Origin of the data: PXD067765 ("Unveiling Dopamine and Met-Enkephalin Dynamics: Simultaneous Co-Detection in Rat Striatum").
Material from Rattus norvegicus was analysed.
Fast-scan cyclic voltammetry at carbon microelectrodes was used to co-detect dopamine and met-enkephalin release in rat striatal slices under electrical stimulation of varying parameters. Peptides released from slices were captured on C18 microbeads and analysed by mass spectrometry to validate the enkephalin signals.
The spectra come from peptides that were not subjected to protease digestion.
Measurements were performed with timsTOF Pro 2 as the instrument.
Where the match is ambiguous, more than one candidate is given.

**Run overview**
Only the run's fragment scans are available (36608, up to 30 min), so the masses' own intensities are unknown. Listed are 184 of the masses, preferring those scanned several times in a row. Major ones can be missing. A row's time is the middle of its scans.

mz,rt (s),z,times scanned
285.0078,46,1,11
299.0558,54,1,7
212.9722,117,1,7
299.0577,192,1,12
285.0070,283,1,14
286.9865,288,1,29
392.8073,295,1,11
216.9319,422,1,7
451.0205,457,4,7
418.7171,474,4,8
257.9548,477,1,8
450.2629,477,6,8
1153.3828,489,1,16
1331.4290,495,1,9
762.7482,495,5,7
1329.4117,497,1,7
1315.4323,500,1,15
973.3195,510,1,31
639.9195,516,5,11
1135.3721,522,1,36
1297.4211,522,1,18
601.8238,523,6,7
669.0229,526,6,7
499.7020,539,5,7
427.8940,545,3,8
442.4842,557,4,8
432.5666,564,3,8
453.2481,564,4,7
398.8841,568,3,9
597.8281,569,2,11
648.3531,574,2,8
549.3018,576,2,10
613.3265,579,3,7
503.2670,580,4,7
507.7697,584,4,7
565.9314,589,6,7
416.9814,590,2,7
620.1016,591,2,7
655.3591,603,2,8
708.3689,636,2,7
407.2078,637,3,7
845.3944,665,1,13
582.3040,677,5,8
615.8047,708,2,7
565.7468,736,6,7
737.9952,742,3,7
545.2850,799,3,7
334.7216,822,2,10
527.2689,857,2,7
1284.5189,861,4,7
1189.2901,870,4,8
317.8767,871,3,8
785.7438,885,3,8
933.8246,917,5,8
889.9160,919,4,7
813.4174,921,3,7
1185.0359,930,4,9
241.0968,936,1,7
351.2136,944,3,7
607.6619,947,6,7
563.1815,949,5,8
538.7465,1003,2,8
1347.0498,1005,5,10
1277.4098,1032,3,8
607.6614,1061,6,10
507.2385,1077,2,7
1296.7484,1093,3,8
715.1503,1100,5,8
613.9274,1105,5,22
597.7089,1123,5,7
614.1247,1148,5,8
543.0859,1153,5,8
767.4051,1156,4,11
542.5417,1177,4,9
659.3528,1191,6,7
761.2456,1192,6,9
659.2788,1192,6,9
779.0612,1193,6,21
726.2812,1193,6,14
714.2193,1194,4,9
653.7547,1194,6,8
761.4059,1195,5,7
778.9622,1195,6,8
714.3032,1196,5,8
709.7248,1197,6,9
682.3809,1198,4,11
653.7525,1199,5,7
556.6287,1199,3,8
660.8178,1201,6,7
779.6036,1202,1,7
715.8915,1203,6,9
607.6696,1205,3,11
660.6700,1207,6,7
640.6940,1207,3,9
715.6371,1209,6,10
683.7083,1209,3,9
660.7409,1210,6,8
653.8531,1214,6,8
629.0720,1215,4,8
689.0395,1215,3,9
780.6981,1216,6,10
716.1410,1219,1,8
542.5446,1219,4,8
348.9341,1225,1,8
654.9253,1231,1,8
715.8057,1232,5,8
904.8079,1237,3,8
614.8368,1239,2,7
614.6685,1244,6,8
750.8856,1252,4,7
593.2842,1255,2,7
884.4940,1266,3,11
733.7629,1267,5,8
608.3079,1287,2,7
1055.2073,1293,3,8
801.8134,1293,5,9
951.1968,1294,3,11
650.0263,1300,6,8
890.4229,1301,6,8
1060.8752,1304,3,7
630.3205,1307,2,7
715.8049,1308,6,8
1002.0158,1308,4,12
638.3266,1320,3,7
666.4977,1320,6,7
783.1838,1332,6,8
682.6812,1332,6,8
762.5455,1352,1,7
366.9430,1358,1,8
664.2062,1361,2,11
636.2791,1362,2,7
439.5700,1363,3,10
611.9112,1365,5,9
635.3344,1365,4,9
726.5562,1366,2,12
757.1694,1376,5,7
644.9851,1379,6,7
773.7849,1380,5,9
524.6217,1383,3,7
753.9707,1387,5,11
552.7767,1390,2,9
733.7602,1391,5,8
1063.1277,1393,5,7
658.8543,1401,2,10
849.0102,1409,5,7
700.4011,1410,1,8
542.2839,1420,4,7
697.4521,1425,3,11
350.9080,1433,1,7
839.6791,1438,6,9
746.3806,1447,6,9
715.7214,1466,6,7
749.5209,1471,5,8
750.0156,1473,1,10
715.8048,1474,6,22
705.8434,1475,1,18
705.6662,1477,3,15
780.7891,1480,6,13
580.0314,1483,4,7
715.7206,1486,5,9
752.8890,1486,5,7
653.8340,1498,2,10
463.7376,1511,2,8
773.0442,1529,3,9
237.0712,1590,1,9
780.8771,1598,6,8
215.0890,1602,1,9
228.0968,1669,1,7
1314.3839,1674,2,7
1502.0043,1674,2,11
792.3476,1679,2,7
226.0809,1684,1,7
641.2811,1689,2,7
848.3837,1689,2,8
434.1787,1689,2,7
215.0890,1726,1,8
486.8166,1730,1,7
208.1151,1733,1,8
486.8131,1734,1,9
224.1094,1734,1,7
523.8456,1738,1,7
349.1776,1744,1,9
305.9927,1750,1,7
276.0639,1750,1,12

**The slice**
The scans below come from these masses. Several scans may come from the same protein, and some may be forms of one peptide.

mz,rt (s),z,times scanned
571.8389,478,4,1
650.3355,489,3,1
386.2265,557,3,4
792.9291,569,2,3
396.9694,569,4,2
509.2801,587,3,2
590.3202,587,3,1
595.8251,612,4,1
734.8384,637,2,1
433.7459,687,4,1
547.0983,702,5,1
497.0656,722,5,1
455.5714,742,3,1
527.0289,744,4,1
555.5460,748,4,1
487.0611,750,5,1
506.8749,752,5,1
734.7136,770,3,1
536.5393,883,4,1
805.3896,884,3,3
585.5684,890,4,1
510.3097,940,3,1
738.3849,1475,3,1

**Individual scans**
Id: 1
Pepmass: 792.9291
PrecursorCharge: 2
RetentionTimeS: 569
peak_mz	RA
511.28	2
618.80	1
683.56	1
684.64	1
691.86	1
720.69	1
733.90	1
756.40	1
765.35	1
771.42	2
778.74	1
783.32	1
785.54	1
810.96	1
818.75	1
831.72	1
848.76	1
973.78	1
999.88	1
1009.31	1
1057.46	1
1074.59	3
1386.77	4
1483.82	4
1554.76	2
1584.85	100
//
Assigned peaks:
b5: 511.28
y14-NH3²⁺: 733.90
y10: 1074.59
y13: 1386.77
y14: 1483.82
prec: 1584.85
Sequences that fit:
1. TPPKSPSASKSRLQT 60%

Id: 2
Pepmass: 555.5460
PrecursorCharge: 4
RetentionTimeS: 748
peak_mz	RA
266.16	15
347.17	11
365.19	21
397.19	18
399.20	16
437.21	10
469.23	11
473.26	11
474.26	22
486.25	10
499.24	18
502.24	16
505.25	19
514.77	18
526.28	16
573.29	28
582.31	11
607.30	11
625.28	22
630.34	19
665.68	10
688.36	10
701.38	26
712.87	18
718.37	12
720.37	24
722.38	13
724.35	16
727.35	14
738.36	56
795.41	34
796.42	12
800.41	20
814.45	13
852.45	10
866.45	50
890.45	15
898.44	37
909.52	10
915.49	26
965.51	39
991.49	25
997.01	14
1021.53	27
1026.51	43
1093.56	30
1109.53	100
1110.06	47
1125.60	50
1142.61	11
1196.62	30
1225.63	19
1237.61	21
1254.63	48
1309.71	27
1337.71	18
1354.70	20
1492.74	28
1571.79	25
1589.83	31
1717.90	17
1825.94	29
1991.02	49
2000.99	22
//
Assigned peaks:
int HK: 266.16
b3-H2O: 347.17
b3: 365.19
int KSEK: 473.26
y8-H2O²⁺: 474.26
int EKLD: 486.25
b4: 502.24
y4-NH3: 505.25
y16³⁺: 573.29
b5: 630.34
y13²⁺: 718.37
y6-H2O: 720.37
y6: 738.36
y15²⁺: 795.41
y7: 866.45
b9: 898.44
y8: 965.51
b10: 1026.51
prec²⁺: 1110.06
b11: 1125.60
b12-NH3: 1237.61
b12: 1254.63
y14: 1492.74
y15-H2O: 1571.79
y15: 1589.83
y16: 1717.90
b17: 1825.94
Sequences that fit:
1. NIHHKPGGGQVEVKSEKLDF 99%

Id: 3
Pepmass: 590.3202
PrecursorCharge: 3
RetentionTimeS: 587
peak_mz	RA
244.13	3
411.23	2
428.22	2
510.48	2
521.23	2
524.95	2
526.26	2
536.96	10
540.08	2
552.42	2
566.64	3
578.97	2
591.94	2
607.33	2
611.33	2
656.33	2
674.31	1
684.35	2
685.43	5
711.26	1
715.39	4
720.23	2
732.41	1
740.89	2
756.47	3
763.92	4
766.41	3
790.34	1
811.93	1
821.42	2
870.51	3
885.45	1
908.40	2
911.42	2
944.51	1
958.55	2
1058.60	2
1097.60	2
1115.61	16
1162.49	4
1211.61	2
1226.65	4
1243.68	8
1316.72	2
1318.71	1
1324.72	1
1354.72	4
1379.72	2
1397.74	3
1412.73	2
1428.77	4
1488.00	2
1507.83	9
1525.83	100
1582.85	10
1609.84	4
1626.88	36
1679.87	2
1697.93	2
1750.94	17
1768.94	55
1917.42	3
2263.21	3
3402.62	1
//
Assigned peaks:
b3: 244.13
int PGQK: 411.23
b6: 526.26
y17³⁺: 566.64
y6: 685.43
y7: 756.47
b17²⁺: 811.93
y8: 870.51
y10: 1058.60
y11-H2O: 1097.60
y11: 1115.61
y12-NH3: 1226.65
y12: 1243.68
y13-NH3: 1354.72
y14: 1428.77
y15-H2O: 1507.83
y15: 1525.83
y16-NH3: 1609.84
y16: 1626.88
y17-H2O: 1679.87
y17: 1697.93
prec: 1768.94
Sequences that fit:
1. AATPGQKGTSNATRIPAK 99%

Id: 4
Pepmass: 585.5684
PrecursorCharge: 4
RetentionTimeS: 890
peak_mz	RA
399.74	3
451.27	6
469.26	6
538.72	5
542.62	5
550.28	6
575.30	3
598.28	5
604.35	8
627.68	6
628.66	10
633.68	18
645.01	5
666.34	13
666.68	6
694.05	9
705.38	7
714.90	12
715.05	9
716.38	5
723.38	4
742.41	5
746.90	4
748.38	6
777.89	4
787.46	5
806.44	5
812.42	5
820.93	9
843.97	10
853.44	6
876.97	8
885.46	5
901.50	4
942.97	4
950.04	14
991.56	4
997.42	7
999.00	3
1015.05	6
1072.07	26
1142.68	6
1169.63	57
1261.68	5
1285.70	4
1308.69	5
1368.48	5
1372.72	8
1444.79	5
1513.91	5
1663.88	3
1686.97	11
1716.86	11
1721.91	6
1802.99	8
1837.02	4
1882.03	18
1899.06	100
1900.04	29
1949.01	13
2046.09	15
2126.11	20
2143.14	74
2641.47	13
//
Assigned peaks:
y17³⁺: 633.68
b19³⁺: 694.05
y13-NH3²⁺: 714.90
y19³⁺: 715.05
y13²⁺: 723.38
y7: 748.38
y14²⁺: 787.46
y15²⁺: 843.97
y16²⁺: 901.50
y17²⁺: 950.04
y18-NH3²⁺: 1015.05
y19²⁺: 1072.07
y15: 1686.97
b17: 1837.02
y17-NH3: 1882.03
y17: 1899.06
y17 13C: 1900.04
b18-NH3: 1949.01
y18: 2046.09
y19-NH3: 2126.11
y19: 2143.14
Sequences that fit:
1. PVPM(+15.99)PDLKNVRSKIGSTENLK 99%

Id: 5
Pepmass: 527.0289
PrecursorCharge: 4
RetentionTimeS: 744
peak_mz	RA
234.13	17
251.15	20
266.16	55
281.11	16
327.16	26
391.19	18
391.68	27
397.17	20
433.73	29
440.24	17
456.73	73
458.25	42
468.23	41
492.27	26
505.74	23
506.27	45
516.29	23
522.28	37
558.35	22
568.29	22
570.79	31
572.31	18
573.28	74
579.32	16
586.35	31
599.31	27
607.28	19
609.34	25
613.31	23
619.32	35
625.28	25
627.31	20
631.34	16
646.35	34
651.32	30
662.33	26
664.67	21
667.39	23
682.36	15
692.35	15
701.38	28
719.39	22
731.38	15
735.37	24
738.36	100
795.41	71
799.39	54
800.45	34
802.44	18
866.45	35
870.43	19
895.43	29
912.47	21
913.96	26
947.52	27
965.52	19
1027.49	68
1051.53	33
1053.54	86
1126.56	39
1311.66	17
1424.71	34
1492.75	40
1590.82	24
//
Against scan 2, the neutral mass is about 114.07 Da lighter. Shared peaks include that scan's y6, y7, y8, y14 and y15²⁺.
Assigned peaks:
b2: 251.15
y2: 281.11
y7²⁺: 433.73
b9²⁺: 456.73
int SEKL: 458.25
b10²⁺: 506.27
b4: 516.29
y4: 522.28
b11²⁺: 570.79
y5: 651.32
y18³⁺: 664.67
b14-NH3²⁺: 719.39
y6: 738.36
y15²⁺: 795.41
y7: 866.45
b9-NH3: 895.43
b9: 912.47
y8-H2O: 947.52
y8: 965.52
y14: 1492.75
Sequences that fit:
1. IHHKPGGGQVEVKSEKLDF 99%

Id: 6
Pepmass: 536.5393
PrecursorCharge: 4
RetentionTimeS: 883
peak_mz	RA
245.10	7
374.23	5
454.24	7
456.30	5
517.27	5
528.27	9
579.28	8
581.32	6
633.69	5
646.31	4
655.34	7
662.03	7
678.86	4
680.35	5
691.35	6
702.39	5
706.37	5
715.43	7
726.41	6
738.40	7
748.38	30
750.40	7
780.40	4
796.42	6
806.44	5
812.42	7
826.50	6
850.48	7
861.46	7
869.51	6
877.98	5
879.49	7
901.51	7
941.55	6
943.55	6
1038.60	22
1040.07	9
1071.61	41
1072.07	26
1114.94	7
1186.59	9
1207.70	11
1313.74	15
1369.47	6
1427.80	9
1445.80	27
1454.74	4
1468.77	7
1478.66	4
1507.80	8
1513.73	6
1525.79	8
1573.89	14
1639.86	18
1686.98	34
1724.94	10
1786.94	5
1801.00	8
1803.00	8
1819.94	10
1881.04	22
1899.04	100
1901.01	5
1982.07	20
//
Against scan 4, the neutral mass is about 196.12 Da lighter. Recurring here: scan 4's y7, y15, y16²⁺, y17 and y17³⁺.
Assigned peaks:
b2: 245.10
y3: 374.23
y17³⁺: 633.69
b6-H2O: 680.35
y6: 691.35
y7: 748.38
y8: 861.46
y16²⁺: 901.51
prec²⁺: 1072.07
y12-H2O: 1313.74
y13-H2O: 1427.80
y13: 1445.80
y14: 1573.89
y15: 1686.98
b17-CH4SO: 1819.94
y17-H2O: 1881.04
y17: 1899.04
y18-CH4SO: 1982.07
Sequences that fit:
1. PM(+15.99)PDLKNVRSKIGSTENLK 99%

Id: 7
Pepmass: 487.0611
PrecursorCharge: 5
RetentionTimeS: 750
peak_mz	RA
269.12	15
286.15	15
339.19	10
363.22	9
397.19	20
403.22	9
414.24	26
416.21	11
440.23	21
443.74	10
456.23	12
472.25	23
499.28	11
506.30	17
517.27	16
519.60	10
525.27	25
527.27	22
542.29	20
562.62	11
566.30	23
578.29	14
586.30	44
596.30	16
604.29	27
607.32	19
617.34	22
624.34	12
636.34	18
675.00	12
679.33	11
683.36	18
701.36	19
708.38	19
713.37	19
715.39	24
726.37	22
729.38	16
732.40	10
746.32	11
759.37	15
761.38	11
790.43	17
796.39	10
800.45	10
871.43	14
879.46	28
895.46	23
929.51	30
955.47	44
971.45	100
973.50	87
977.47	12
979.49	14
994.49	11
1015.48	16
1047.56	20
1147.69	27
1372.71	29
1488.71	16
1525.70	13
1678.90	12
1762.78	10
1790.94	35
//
Assigned peaks:
int PGGG: 269.12
y7²⁺: 440.23
int QVEV: 456.23
y4-NH3: 472.25
b6: 525.27
y13³⁺: 527.27
y5-H2O: 586.30
y5: 604.29
b7-NH3: 607.32
b7: 624.34
y16³⁺: 636.34
y6-NH3: 715.39
y12²⁺: 726.37
y6: 732.40
y13²⁺: 790.43
y7: 879.46
y15-H2O²⁺: 895.46
y8-NH3: 977.47
y8: 994.49
y14: 1678.90
y15-NH3: 1790.94
Sequences that fit:
1. KPGGGQVEVKSEKLDFKDRVQS 90%

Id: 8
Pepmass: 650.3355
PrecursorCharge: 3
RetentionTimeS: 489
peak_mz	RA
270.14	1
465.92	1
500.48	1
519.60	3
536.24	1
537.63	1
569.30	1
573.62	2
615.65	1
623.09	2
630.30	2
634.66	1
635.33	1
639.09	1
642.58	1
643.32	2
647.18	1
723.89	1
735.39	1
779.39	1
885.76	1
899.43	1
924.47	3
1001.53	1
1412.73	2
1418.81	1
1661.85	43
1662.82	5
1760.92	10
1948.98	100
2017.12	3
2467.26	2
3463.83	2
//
Assigned peaks:
b3-H2O: 270.14
y6: 635.33
y17²⁺: 924.47
y15: 1661.85
y15 13C: 1662.82
y16: 1760.92
prec: 1948.98
Sequences that fit:
1. TSVPEERQSTAKKEKGSS 90%

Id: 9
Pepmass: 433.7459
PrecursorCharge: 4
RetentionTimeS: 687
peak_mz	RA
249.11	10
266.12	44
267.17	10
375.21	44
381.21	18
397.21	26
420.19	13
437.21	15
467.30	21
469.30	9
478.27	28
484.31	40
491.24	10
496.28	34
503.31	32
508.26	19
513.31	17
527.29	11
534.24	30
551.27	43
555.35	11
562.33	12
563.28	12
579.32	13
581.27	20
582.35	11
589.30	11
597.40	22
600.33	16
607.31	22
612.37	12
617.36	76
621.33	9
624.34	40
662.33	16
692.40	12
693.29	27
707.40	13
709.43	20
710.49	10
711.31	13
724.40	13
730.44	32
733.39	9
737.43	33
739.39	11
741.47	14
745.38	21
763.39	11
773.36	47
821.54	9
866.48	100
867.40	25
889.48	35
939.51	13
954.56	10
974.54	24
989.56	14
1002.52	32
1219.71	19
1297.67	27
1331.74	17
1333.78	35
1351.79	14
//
Assigned peaks:
b2-NH3: 249.11
b2: 266.12
y3: 375.21
b8²⁺: 381.21
int PGGGK: 397.21
b4: 420.19
int KVQI: 469.30
int PGGGKV: 496.28
y4: 503.31
b6: 534.24
y5-NH3: 600.33
y5: 617.36
b7: 662.33
y6: 730.44
prec²⁺: 866.48
b9: 889.48
y8-NH3: 954.56
a10: 974.54
b10: 1002.52
y13-H2O: 1351.79
Sequences that fit:
1. HQPGGGKVQIINKKLD 99%

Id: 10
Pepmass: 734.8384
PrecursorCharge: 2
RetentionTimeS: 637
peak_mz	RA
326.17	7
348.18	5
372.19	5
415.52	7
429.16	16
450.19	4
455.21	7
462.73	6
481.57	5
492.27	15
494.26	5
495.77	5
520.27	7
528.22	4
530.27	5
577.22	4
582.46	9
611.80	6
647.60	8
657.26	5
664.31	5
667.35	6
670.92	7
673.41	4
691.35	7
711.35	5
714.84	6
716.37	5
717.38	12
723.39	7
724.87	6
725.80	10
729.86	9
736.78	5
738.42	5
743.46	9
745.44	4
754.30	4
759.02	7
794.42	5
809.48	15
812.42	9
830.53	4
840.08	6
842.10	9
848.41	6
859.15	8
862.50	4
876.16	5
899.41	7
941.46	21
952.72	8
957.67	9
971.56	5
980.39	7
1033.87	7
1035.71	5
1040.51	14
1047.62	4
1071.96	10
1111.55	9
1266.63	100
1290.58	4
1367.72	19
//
Assigned peaks:
y3: 326.17
b4: 429.16
y4: 455.21
y8-NH3²⁺: 462.73
b5: 528.22
b6: 657.26
y6-NH3: 667.35
y12²⁺: 691.35
y7-H2O: 794.42
y7: 812.42
y8: 941.46
y9: 1040.51
y11: 1266.63
Sequences that fit:
1. SDPEVEQKTEAVH 99%

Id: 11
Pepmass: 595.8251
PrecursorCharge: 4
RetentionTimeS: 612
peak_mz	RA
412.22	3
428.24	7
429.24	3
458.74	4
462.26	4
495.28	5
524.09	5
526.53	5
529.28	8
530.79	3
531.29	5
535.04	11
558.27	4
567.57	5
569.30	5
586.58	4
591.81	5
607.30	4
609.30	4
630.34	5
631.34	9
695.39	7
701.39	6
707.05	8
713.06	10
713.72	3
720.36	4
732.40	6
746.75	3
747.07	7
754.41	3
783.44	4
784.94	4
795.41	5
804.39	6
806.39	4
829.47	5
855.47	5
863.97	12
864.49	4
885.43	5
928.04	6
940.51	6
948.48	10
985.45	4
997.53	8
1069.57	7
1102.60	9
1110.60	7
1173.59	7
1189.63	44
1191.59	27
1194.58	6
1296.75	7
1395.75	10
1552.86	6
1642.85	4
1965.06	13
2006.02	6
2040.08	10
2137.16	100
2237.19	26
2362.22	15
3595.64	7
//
Assigned peaks:
y4: 428.24
y4 13C: 429.24
y5: 529.28
y21⁴⁺: 535.04
int PGQKGT: 569.30
y6: 630.34
b22³⁺: 713.06
y14-H2O²⁺: 732.40
y22³⁺: 746.75
y15²⁺: 784.94
b9-NH3: 795.41
y8: 829.47
y17-NH3²⁺: 855.47
y17²⁺: 863.97
y18²⁺: 928.04
y22-H2O²⁺: 1110.60
y12: 1296.75
y19-H2O: 1965.06
y20: 2040.08
b22: 2137.16
Sequences that fit:
1. AATPGQKGTSNATRIPAKTTPSPK 90%

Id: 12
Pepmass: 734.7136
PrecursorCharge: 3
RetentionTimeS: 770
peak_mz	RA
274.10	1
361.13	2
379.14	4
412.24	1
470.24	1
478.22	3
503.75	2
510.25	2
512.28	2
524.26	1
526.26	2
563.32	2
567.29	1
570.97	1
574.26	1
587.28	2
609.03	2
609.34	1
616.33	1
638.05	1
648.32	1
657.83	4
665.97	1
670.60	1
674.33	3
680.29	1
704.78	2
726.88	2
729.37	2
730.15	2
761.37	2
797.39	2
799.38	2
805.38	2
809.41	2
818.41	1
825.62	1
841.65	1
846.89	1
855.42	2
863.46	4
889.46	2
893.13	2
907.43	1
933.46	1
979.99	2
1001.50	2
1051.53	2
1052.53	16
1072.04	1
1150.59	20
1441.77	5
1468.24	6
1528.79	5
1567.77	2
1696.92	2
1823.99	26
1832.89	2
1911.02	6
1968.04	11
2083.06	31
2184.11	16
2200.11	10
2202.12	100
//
Assigned peaks:
y3-H2O: 274.10
y4-H2O: 361.13
y4: 379.14
b4-NH3: 412.24
y5: 478.22
b10²⁺: 526.26
b11-NH3²⁺: 567.29
b12-H2O²⁺: 648.32
y7: 674.33
y8: 761.37
b8: 809.41
y9: 889.46
b10: 1051.53
y10: 1052.53
b11: 1150.59
b13: 1441.77
b14: 1528.79
b17: 1823.99
b18: 1911.02
b19: 1968.04
b20: 2083.06
prec: 2202.12
Sequences that fit:
1. KAKTDHGAEIVYKSPVVSGDT 99%

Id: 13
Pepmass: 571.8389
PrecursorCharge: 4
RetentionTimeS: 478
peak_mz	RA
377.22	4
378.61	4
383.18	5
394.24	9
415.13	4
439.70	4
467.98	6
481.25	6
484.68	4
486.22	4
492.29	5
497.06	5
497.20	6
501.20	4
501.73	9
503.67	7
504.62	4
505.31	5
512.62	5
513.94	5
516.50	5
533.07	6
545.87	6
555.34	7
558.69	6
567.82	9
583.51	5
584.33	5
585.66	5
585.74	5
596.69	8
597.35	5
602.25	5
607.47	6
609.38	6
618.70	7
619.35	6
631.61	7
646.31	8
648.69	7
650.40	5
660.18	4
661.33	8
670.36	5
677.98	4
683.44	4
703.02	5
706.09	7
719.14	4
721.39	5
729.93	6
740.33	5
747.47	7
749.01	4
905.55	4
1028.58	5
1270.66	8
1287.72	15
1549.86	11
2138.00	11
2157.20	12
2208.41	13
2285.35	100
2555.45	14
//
Assigned peaks: no assignments
Sequences that fit: no confident match

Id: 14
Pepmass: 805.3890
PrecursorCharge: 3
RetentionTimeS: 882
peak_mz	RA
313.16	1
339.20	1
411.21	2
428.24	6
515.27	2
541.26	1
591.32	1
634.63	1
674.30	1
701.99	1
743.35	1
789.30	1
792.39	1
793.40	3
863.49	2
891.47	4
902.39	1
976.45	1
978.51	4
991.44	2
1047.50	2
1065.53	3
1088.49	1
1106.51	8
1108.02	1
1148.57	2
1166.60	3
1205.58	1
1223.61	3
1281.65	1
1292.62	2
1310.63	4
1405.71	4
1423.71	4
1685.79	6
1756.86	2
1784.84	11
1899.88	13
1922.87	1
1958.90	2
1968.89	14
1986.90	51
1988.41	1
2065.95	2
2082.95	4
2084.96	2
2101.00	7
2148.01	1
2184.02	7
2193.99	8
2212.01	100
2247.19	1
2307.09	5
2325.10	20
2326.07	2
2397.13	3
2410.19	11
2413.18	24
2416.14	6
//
Assigned peaks:
int PQL: 339.20
y4-NH3: 411.21
y4: 428.24
y5: 515.27
b5: 591.32
b7: 792.39
a8: 863.49
b8: 891.47
b9: 978.51
y9: 991.44
b10: 1065.53
b21²⁺: 1106.51
b11-H2O: 1148.57
b11: 1166.60
b12-H2O: 1205.58
b12: 1223.61
b13-H2O: 1292.62
b13: 1310.63
b14-H2O: 1405.71
b14: 1423.71
b16: 1685.79
a17: 1756.86
b17: 1784.84
b18: 1899.88
a19: 1958.90
b19-H2O: 1968.89
b19: 1986.90
b20-H2O: 2065.95
b21-CH4SO: 2148.01
a21: 2184.02
b21-H2O: 2193.99
b21: 2212.01
b22-H2O: 2307.09
b22: 2325.10
Sequences that fit:
1. SPRHLSNVSSTGSIDM(+15.99)VDSPQLA 99%

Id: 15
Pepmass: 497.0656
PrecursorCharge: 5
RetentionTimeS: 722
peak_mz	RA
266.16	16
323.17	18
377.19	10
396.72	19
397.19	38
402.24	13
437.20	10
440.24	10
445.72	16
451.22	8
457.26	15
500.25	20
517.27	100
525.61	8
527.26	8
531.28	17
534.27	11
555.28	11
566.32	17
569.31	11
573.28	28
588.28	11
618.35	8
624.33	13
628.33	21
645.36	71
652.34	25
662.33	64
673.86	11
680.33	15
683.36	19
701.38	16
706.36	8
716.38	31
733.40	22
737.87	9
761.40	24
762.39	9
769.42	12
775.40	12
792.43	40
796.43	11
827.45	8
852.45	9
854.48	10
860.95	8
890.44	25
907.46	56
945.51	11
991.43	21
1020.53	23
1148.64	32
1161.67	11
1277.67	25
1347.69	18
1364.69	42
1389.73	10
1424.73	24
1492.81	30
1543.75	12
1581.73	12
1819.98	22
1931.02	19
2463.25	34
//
Assigned peaks:
b2: 266.16
y6²⁺: 396.72
y3: 402.24
b9-NH3²⁺: 437.20
b9²⁺: 445.72
y4-NH3: 500.25
y4: 517.27
b15³⁺: 525.61
y13³⁺: 531.28
b6: 534.27
y9-NH3²⁺: 566.32
y5-NH3: 628.33
y5: 645.36
b7: 662.33
y11-H2O²⁺: 673.86
a8: 733.40
y12-H2O²⁺: 737.87
b8: 761.40
y6-NH3: 775.40
y6: 792.43
y13²⁺: 796.43
y14-NH3²⁺: 852.45
y14²⁺: 860.95
b9: 890.44
y7: 907.46
y8: 1020.53
y9: 1148.64
y10: 1277.67
y11-NH3: 1347.69
y11: 1364.69
y12: 1492.81
y15: 1819.98
y16-NH3: 1931.02
Sequences that fit:
1. HKPGGGQVEVKSEKLDFKDRVQ 99%

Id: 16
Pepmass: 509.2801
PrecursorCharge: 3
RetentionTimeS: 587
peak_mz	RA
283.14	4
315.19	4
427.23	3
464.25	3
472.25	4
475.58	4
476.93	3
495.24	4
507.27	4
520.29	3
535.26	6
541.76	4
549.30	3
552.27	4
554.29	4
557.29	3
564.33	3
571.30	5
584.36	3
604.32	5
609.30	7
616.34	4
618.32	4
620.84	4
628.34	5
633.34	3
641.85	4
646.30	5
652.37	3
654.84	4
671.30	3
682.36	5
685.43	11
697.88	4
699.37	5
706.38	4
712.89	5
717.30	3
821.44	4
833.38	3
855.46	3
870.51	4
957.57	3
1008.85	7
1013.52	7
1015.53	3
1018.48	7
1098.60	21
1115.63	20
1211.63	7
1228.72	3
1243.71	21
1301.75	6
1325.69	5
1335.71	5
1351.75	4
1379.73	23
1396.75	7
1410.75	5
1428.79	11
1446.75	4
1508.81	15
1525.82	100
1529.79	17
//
Compared with scan 3, this peptide measures about 243.12 Da lighter. Shared peaks include that scan's y6, y8, y11, y12 and y14. Moved by the same mass: that scan's b6 to 283.14 (b3 here).
Assigned peaks:
b3: 283.14
y14³⁺: 476.93
y11-H2O²⁺: 549.30
b6-NH3: 552.27
b13²⁺: 654.84
y6: 685.43
y14-NH3²⁺: 706.38
y8: 870.51
y9: 957.57
b11: 1098.60
y11: 1115.63
b12: 1211.63
y12: 1243.71
a14: 1351.75
b14: 1379.73
y14-H2O: 1410.75
y14: 1428.79
prec: 1525.82
Sequences that fit:
1. PGQKGTSNATRIPAK 99%

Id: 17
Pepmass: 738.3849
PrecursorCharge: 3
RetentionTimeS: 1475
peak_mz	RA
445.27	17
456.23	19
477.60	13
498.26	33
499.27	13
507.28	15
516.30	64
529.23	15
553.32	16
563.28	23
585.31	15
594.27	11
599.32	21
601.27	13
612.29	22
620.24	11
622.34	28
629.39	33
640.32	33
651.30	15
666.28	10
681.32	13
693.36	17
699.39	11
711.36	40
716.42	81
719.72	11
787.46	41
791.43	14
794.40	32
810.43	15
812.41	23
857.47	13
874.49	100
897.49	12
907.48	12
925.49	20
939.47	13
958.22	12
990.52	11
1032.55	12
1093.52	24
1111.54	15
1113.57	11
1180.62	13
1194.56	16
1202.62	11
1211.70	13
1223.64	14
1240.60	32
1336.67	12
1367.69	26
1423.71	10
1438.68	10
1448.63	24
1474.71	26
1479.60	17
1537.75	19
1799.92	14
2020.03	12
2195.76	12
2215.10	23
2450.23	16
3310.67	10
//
Assigned peaks:
y4: 445.27
y5-NH3: 499.27
y5: 516.30
y6: 629.39
b6: 640.32
b7-H2O: 693.36
y7-NH3: 699.39
b7: 711.36
y7: 716.42
y8: 787.46
b8-H2O: 794.40
b8: 812.41
y9-NH3: 857.47
y9: 874.49
a9: 897.49
b9-H2O: 907.48
b9: 925.49
b21-H2O²⁺: 1032.55
b11-H2O: 1093.52
b11: 1111.54
b12: 1240.60
Sequences that fit:
1. VDSPQLATLADEVSASLAKQGL 99%

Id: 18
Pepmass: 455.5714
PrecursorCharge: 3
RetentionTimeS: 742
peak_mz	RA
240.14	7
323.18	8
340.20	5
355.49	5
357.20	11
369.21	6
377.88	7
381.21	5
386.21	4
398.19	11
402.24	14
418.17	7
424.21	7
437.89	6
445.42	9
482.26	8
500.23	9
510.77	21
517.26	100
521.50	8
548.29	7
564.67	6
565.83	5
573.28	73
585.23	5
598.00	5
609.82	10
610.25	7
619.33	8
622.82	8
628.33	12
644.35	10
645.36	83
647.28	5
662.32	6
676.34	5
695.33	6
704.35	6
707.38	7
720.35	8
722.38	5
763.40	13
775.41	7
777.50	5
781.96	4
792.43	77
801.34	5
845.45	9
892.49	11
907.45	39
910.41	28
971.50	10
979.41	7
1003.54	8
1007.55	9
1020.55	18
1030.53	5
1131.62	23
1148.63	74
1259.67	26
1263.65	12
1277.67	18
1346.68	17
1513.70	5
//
Relative to scan 15, this peptide measures about 1116.60 Da lighter. Shared peaks include scan 15's y3, y4, y5, y6, y7, y8, y9 and y10.
Assigned peaks:
y5²⁺: 323.18
y3: 402.24
y4-NH3: 500.23
y8²⁺: 510.77
y4: 517.26
y9-H2O²⁺: 565.83
b5: 573.28
b10²⁺: 609.82
y5-NH3: 628.33
y5: 645.36
b6: 720.35
y6-NH3: 775.41
y6: 792.43
y7: 907.45
y8: 1020.55
y9-NH3: 1131.62
y9: 1148.63
y10-H2O: 1259.67
y10: 1277.67
Sequences that fit:
1. SEKLDFKDRVQ 99%

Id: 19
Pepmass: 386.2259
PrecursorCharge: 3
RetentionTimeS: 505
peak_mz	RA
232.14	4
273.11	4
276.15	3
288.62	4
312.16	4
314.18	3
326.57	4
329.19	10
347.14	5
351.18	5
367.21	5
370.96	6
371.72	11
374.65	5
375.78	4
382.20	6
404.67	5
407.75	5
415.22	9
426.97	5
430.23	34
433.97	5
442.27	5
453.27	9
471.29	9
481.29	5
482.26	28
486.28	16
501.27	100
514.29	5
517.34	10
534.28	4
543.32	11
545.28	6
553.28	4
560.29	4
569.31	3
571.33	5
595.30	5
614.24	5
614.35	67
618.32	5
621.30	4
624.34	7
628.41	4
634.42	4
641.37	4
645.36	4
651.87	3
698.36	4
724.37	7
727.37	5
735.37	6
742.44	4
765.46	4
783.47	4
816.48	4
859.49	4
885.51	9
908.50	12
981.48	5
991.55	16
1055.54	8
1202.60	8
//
Assigned peaks:
y2: 232.14
y3-NH3: 312.16
y3: 329.19
y7²⁺: 371.72
b5: 415.22
y4: 430.23
y10²⁺: 486.28
y5: 501.27
b6: 543.32
y6: 614.35
y7: 742.44
b10-NH3: 908.50
Sequences that fit:
1. GKTGAKIATPRG 98%

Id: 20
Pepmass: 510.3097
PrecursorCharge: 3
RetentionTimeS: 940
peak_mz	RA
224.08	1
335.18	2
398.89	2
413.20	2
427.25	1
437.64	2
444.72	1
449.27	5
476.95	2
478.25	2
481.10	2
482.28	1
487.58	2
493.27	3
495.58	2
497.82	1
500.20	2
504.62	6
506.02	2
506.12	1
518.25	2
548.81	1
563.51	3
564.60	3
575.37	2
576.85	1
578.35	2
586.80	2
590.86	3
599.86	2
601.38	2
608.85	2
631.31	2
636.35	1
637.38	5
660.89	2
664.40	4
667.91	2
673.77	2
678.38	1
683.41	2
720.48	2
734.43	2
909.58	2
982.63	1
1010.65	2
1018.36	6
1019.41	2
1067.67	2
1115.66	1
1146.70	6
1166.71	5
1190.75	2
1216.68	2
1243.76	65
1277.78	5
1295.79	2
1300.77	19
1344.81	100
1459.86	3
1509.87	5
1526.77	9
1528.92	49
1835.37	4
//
Assigned peaks:
b9²⁺: 497.82
y6: 636.35
y12-NH3²⁺: 664.40
y10: 1146.70
y11: 1243.76
b12-H2O: 1277.78
b12: 1295.79
y12: 1344.81
prec: 1528.92
Sequences that fit:
1. AITPKRLLTSITSK 90%

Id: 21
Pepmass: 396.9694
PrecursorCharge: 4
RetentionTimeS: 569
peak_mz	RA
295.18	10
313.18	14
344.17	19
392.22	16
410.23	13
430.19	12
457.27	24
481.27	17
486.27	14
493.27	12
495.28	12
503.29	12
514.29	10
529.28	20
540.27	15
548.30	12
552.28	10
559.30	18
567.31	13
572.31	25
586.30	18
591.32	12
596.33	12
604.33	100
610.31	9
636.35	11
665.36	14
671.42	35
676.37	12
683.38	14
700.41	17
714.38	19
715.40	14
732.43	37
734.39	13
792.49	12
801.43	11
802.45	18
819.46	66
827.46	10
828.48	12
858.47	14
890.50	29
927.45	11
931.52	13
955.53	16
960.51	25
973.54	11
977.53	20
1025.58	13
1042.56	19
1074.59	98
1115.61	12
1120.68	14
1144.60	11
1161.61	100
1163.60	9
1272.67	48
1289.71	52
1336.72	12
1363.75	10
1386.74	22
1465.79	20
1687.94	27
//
Assigned peaks:
int PKS-H2O: 295.18
int PKS: 313.18
y7²⁺: 410.23
b5-H2O: 493.27
y14³⁺: 495.28
y10-NH3²⁺: 529.28
y11-H2O²⁺: 572.31
b6-NH3: 591.32
y5: 604.33
y12-H2O²⁺: 636.35
y6-NH3: 715.40
y6: 732.43
y7-NH3: 802.45
y7: 819.46
y8: 890.50
y9-NH3: 960.51
y9: 977.53
y10: 1074.59
y11-NH3: 1144.60
y11: 1161.61
y12-NH3: 1272.67
y12: 1289.71
y13: 1386.74
b14: 1465.79
Sequences that fit:
1. TPPKSPSASKSRLQT 99%

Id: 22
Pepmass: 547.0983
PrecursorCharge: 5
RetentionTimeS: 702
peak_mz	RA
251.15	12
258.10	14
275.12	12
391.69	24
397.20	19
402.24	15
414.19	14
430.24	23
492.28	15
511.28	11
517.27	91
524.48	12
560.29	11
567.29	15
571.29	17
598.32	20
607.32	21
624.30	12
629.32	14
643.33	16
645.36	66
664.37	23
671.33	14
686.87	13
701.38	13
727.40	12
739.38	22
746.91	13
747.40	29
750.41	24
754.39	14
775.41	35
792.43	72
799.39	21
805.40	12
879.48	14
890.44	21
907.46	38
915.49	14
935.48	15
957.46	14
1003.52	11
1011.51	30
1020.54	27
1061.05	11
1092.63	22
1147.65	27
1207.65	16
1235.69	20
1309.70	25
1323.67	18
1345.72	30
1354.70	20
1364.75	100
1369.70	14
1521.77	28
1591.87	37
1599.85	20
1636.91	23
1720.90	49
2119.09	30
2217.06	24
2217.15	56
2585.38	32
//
Compared with scan 15, this peptide measures about 250.16 Da heavier. Shared peaks include that scan's y3, y4, y5, y6, y7 and y8.
Assigned peaks:
b2: 251.15
int HH: 275.12
y3: 402.24
int GQVE: 414.19
y4: 517.27
y23⁵⁺: 524.48
b16³⁺: 571.29
y15³⁺: 607.32
y5: 645.36
b7: 727.40
y20³⁺: 739.38
y12²⁺: 746.91
y6-NH3: 775.41
y6: 792.43
y7-NH3: 890.44
y7: 907.46
y8-NH3: 1003.52
b10: 1011.51
y8: 1020.54
y23²⁺: 1309.70
y11: 1364.75
y13: 1591.87
y14: 1720.90
y19: 2119.09
b23: 2585.38
Sequences that fit:
1. IHHKPGGGQVEVKSEKLDFKDRVQ 99%

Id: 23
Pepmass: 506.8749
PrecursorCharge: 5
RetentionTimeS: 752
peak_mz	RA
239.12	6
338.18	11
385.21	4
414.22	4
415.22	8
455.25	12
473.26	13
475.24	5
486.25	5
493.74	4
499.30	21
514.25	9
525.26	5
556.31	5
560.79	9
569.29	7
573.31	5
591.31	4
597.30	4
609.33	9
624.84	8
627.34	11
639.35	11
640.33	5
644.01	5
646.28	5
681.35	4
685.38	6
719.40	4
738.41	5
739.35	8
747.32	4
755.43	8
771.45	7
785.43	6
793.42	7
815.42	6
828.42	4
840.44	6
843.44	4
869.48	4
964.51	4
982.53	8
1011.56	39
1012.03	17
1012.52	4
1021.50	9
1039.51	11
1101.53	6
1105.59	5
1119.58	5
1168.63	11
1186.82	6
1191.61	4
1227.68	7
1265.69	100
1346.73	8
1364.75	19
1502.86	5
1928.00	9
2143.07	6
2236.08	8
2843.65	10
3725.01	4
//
Assigned peaks:
int TH: 239.12
int THV: 338.18
b5-H2O: 455.25
b5: 473.26
y4: 514.25
y10²⁺: 556.31
y5-H2O: 609.33
y5: 627.34
y6-NH3: 738.41
y6: 755.43
y15-NH3²⁺: 793.42
b8: 815.42
b10-NH3: 1012.52
y11: 1168.63
b12: 1265.69
y13-H2O: 1346.73
y13: 1364.75
y18-NH3: 1928.00
Sequences that fit:
1. SKIGSLDNITHVPGGGNKKIETHK 90%

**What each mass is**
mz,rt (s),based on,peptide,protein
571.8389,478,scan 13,not assigned,-
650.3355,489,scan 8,TSVPEERQSTAKKEKGSS,Dgkb
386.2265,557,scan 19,GKTGAKIATPRG,Mapt
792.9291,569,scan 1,TPPKSPSASKSRLQT (uncertain),"Mapt, if the peptide is right"
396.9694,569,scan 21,TPPKSPSASKSRLQT,Mapt
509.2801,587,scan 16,PGQKGTSNATRIPAK,Mapt
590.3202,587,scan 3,AATPGQKGTSNATRIPAK,Mapt
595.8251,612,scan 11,AATPGQKGTSNATRIPAKTTPSPK,Mapt
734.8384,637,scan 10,SDPEVEQKTEAVH,Anln
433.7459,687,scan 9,HQPGGGKVQIINKKLD,Mapt
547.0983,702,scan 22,IHHKPGGGQVEVKSEKLDFKDRVQ,Mapt
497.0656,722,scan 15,HKPGGGQVEVKSEKLDFKDRVQ,Mapt
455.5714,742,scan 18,SEKLDFKDRVQ,Mapt
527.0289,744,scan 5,IHHKPGGGQVEVKSEKLDF,Mapt
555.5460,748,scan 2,NIHHKPGGGQVEVKSEKLDF,Mapt
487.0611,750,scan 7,KPGGGQVEVKSEKLDFKDRVQS,Mapt
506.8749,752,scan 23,SKIGSLDNITHVPGGGNKKIETHK,Mapt
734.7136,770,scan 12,KAKTDHGAEIVYKSPVVSGDT,Mapt
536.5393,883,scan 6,PM(+15.99)PDLKNVRSKIGSTENLK,Mapt
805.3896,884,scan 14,SPRHLSNVSSTGSIDM(+15.99)VDSPQLA,Mapt
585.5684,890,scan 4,PVPM(+15.99)PDLKNVRSKIGSTENLK,Mapt
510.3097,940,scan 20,AITPKRLLTSITSK,Anln
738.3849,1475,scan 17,VDSPQLATLADEVSASLAKQGL,Mapt

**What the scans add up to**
- Scans 2, 3, 4, 5, 6, 7, 9, 11, 12, 14, 15, 16, 17, 18, 19, 21, 22 and 23: 18 peptides of Microtubule-associated protein tau (Mapt, P19332). These scans cover residues 456-491, 542-556, 558-594, 638-686 and 694-752 of its 752 residues. Scan 1 may belong here too.
- Scans 10 and 20: 2 peptides of Anillin, actin binding protein (Anln, A0A8I6AE50). These scans cover residues 526-538 and 896-909 of its 1134 residues.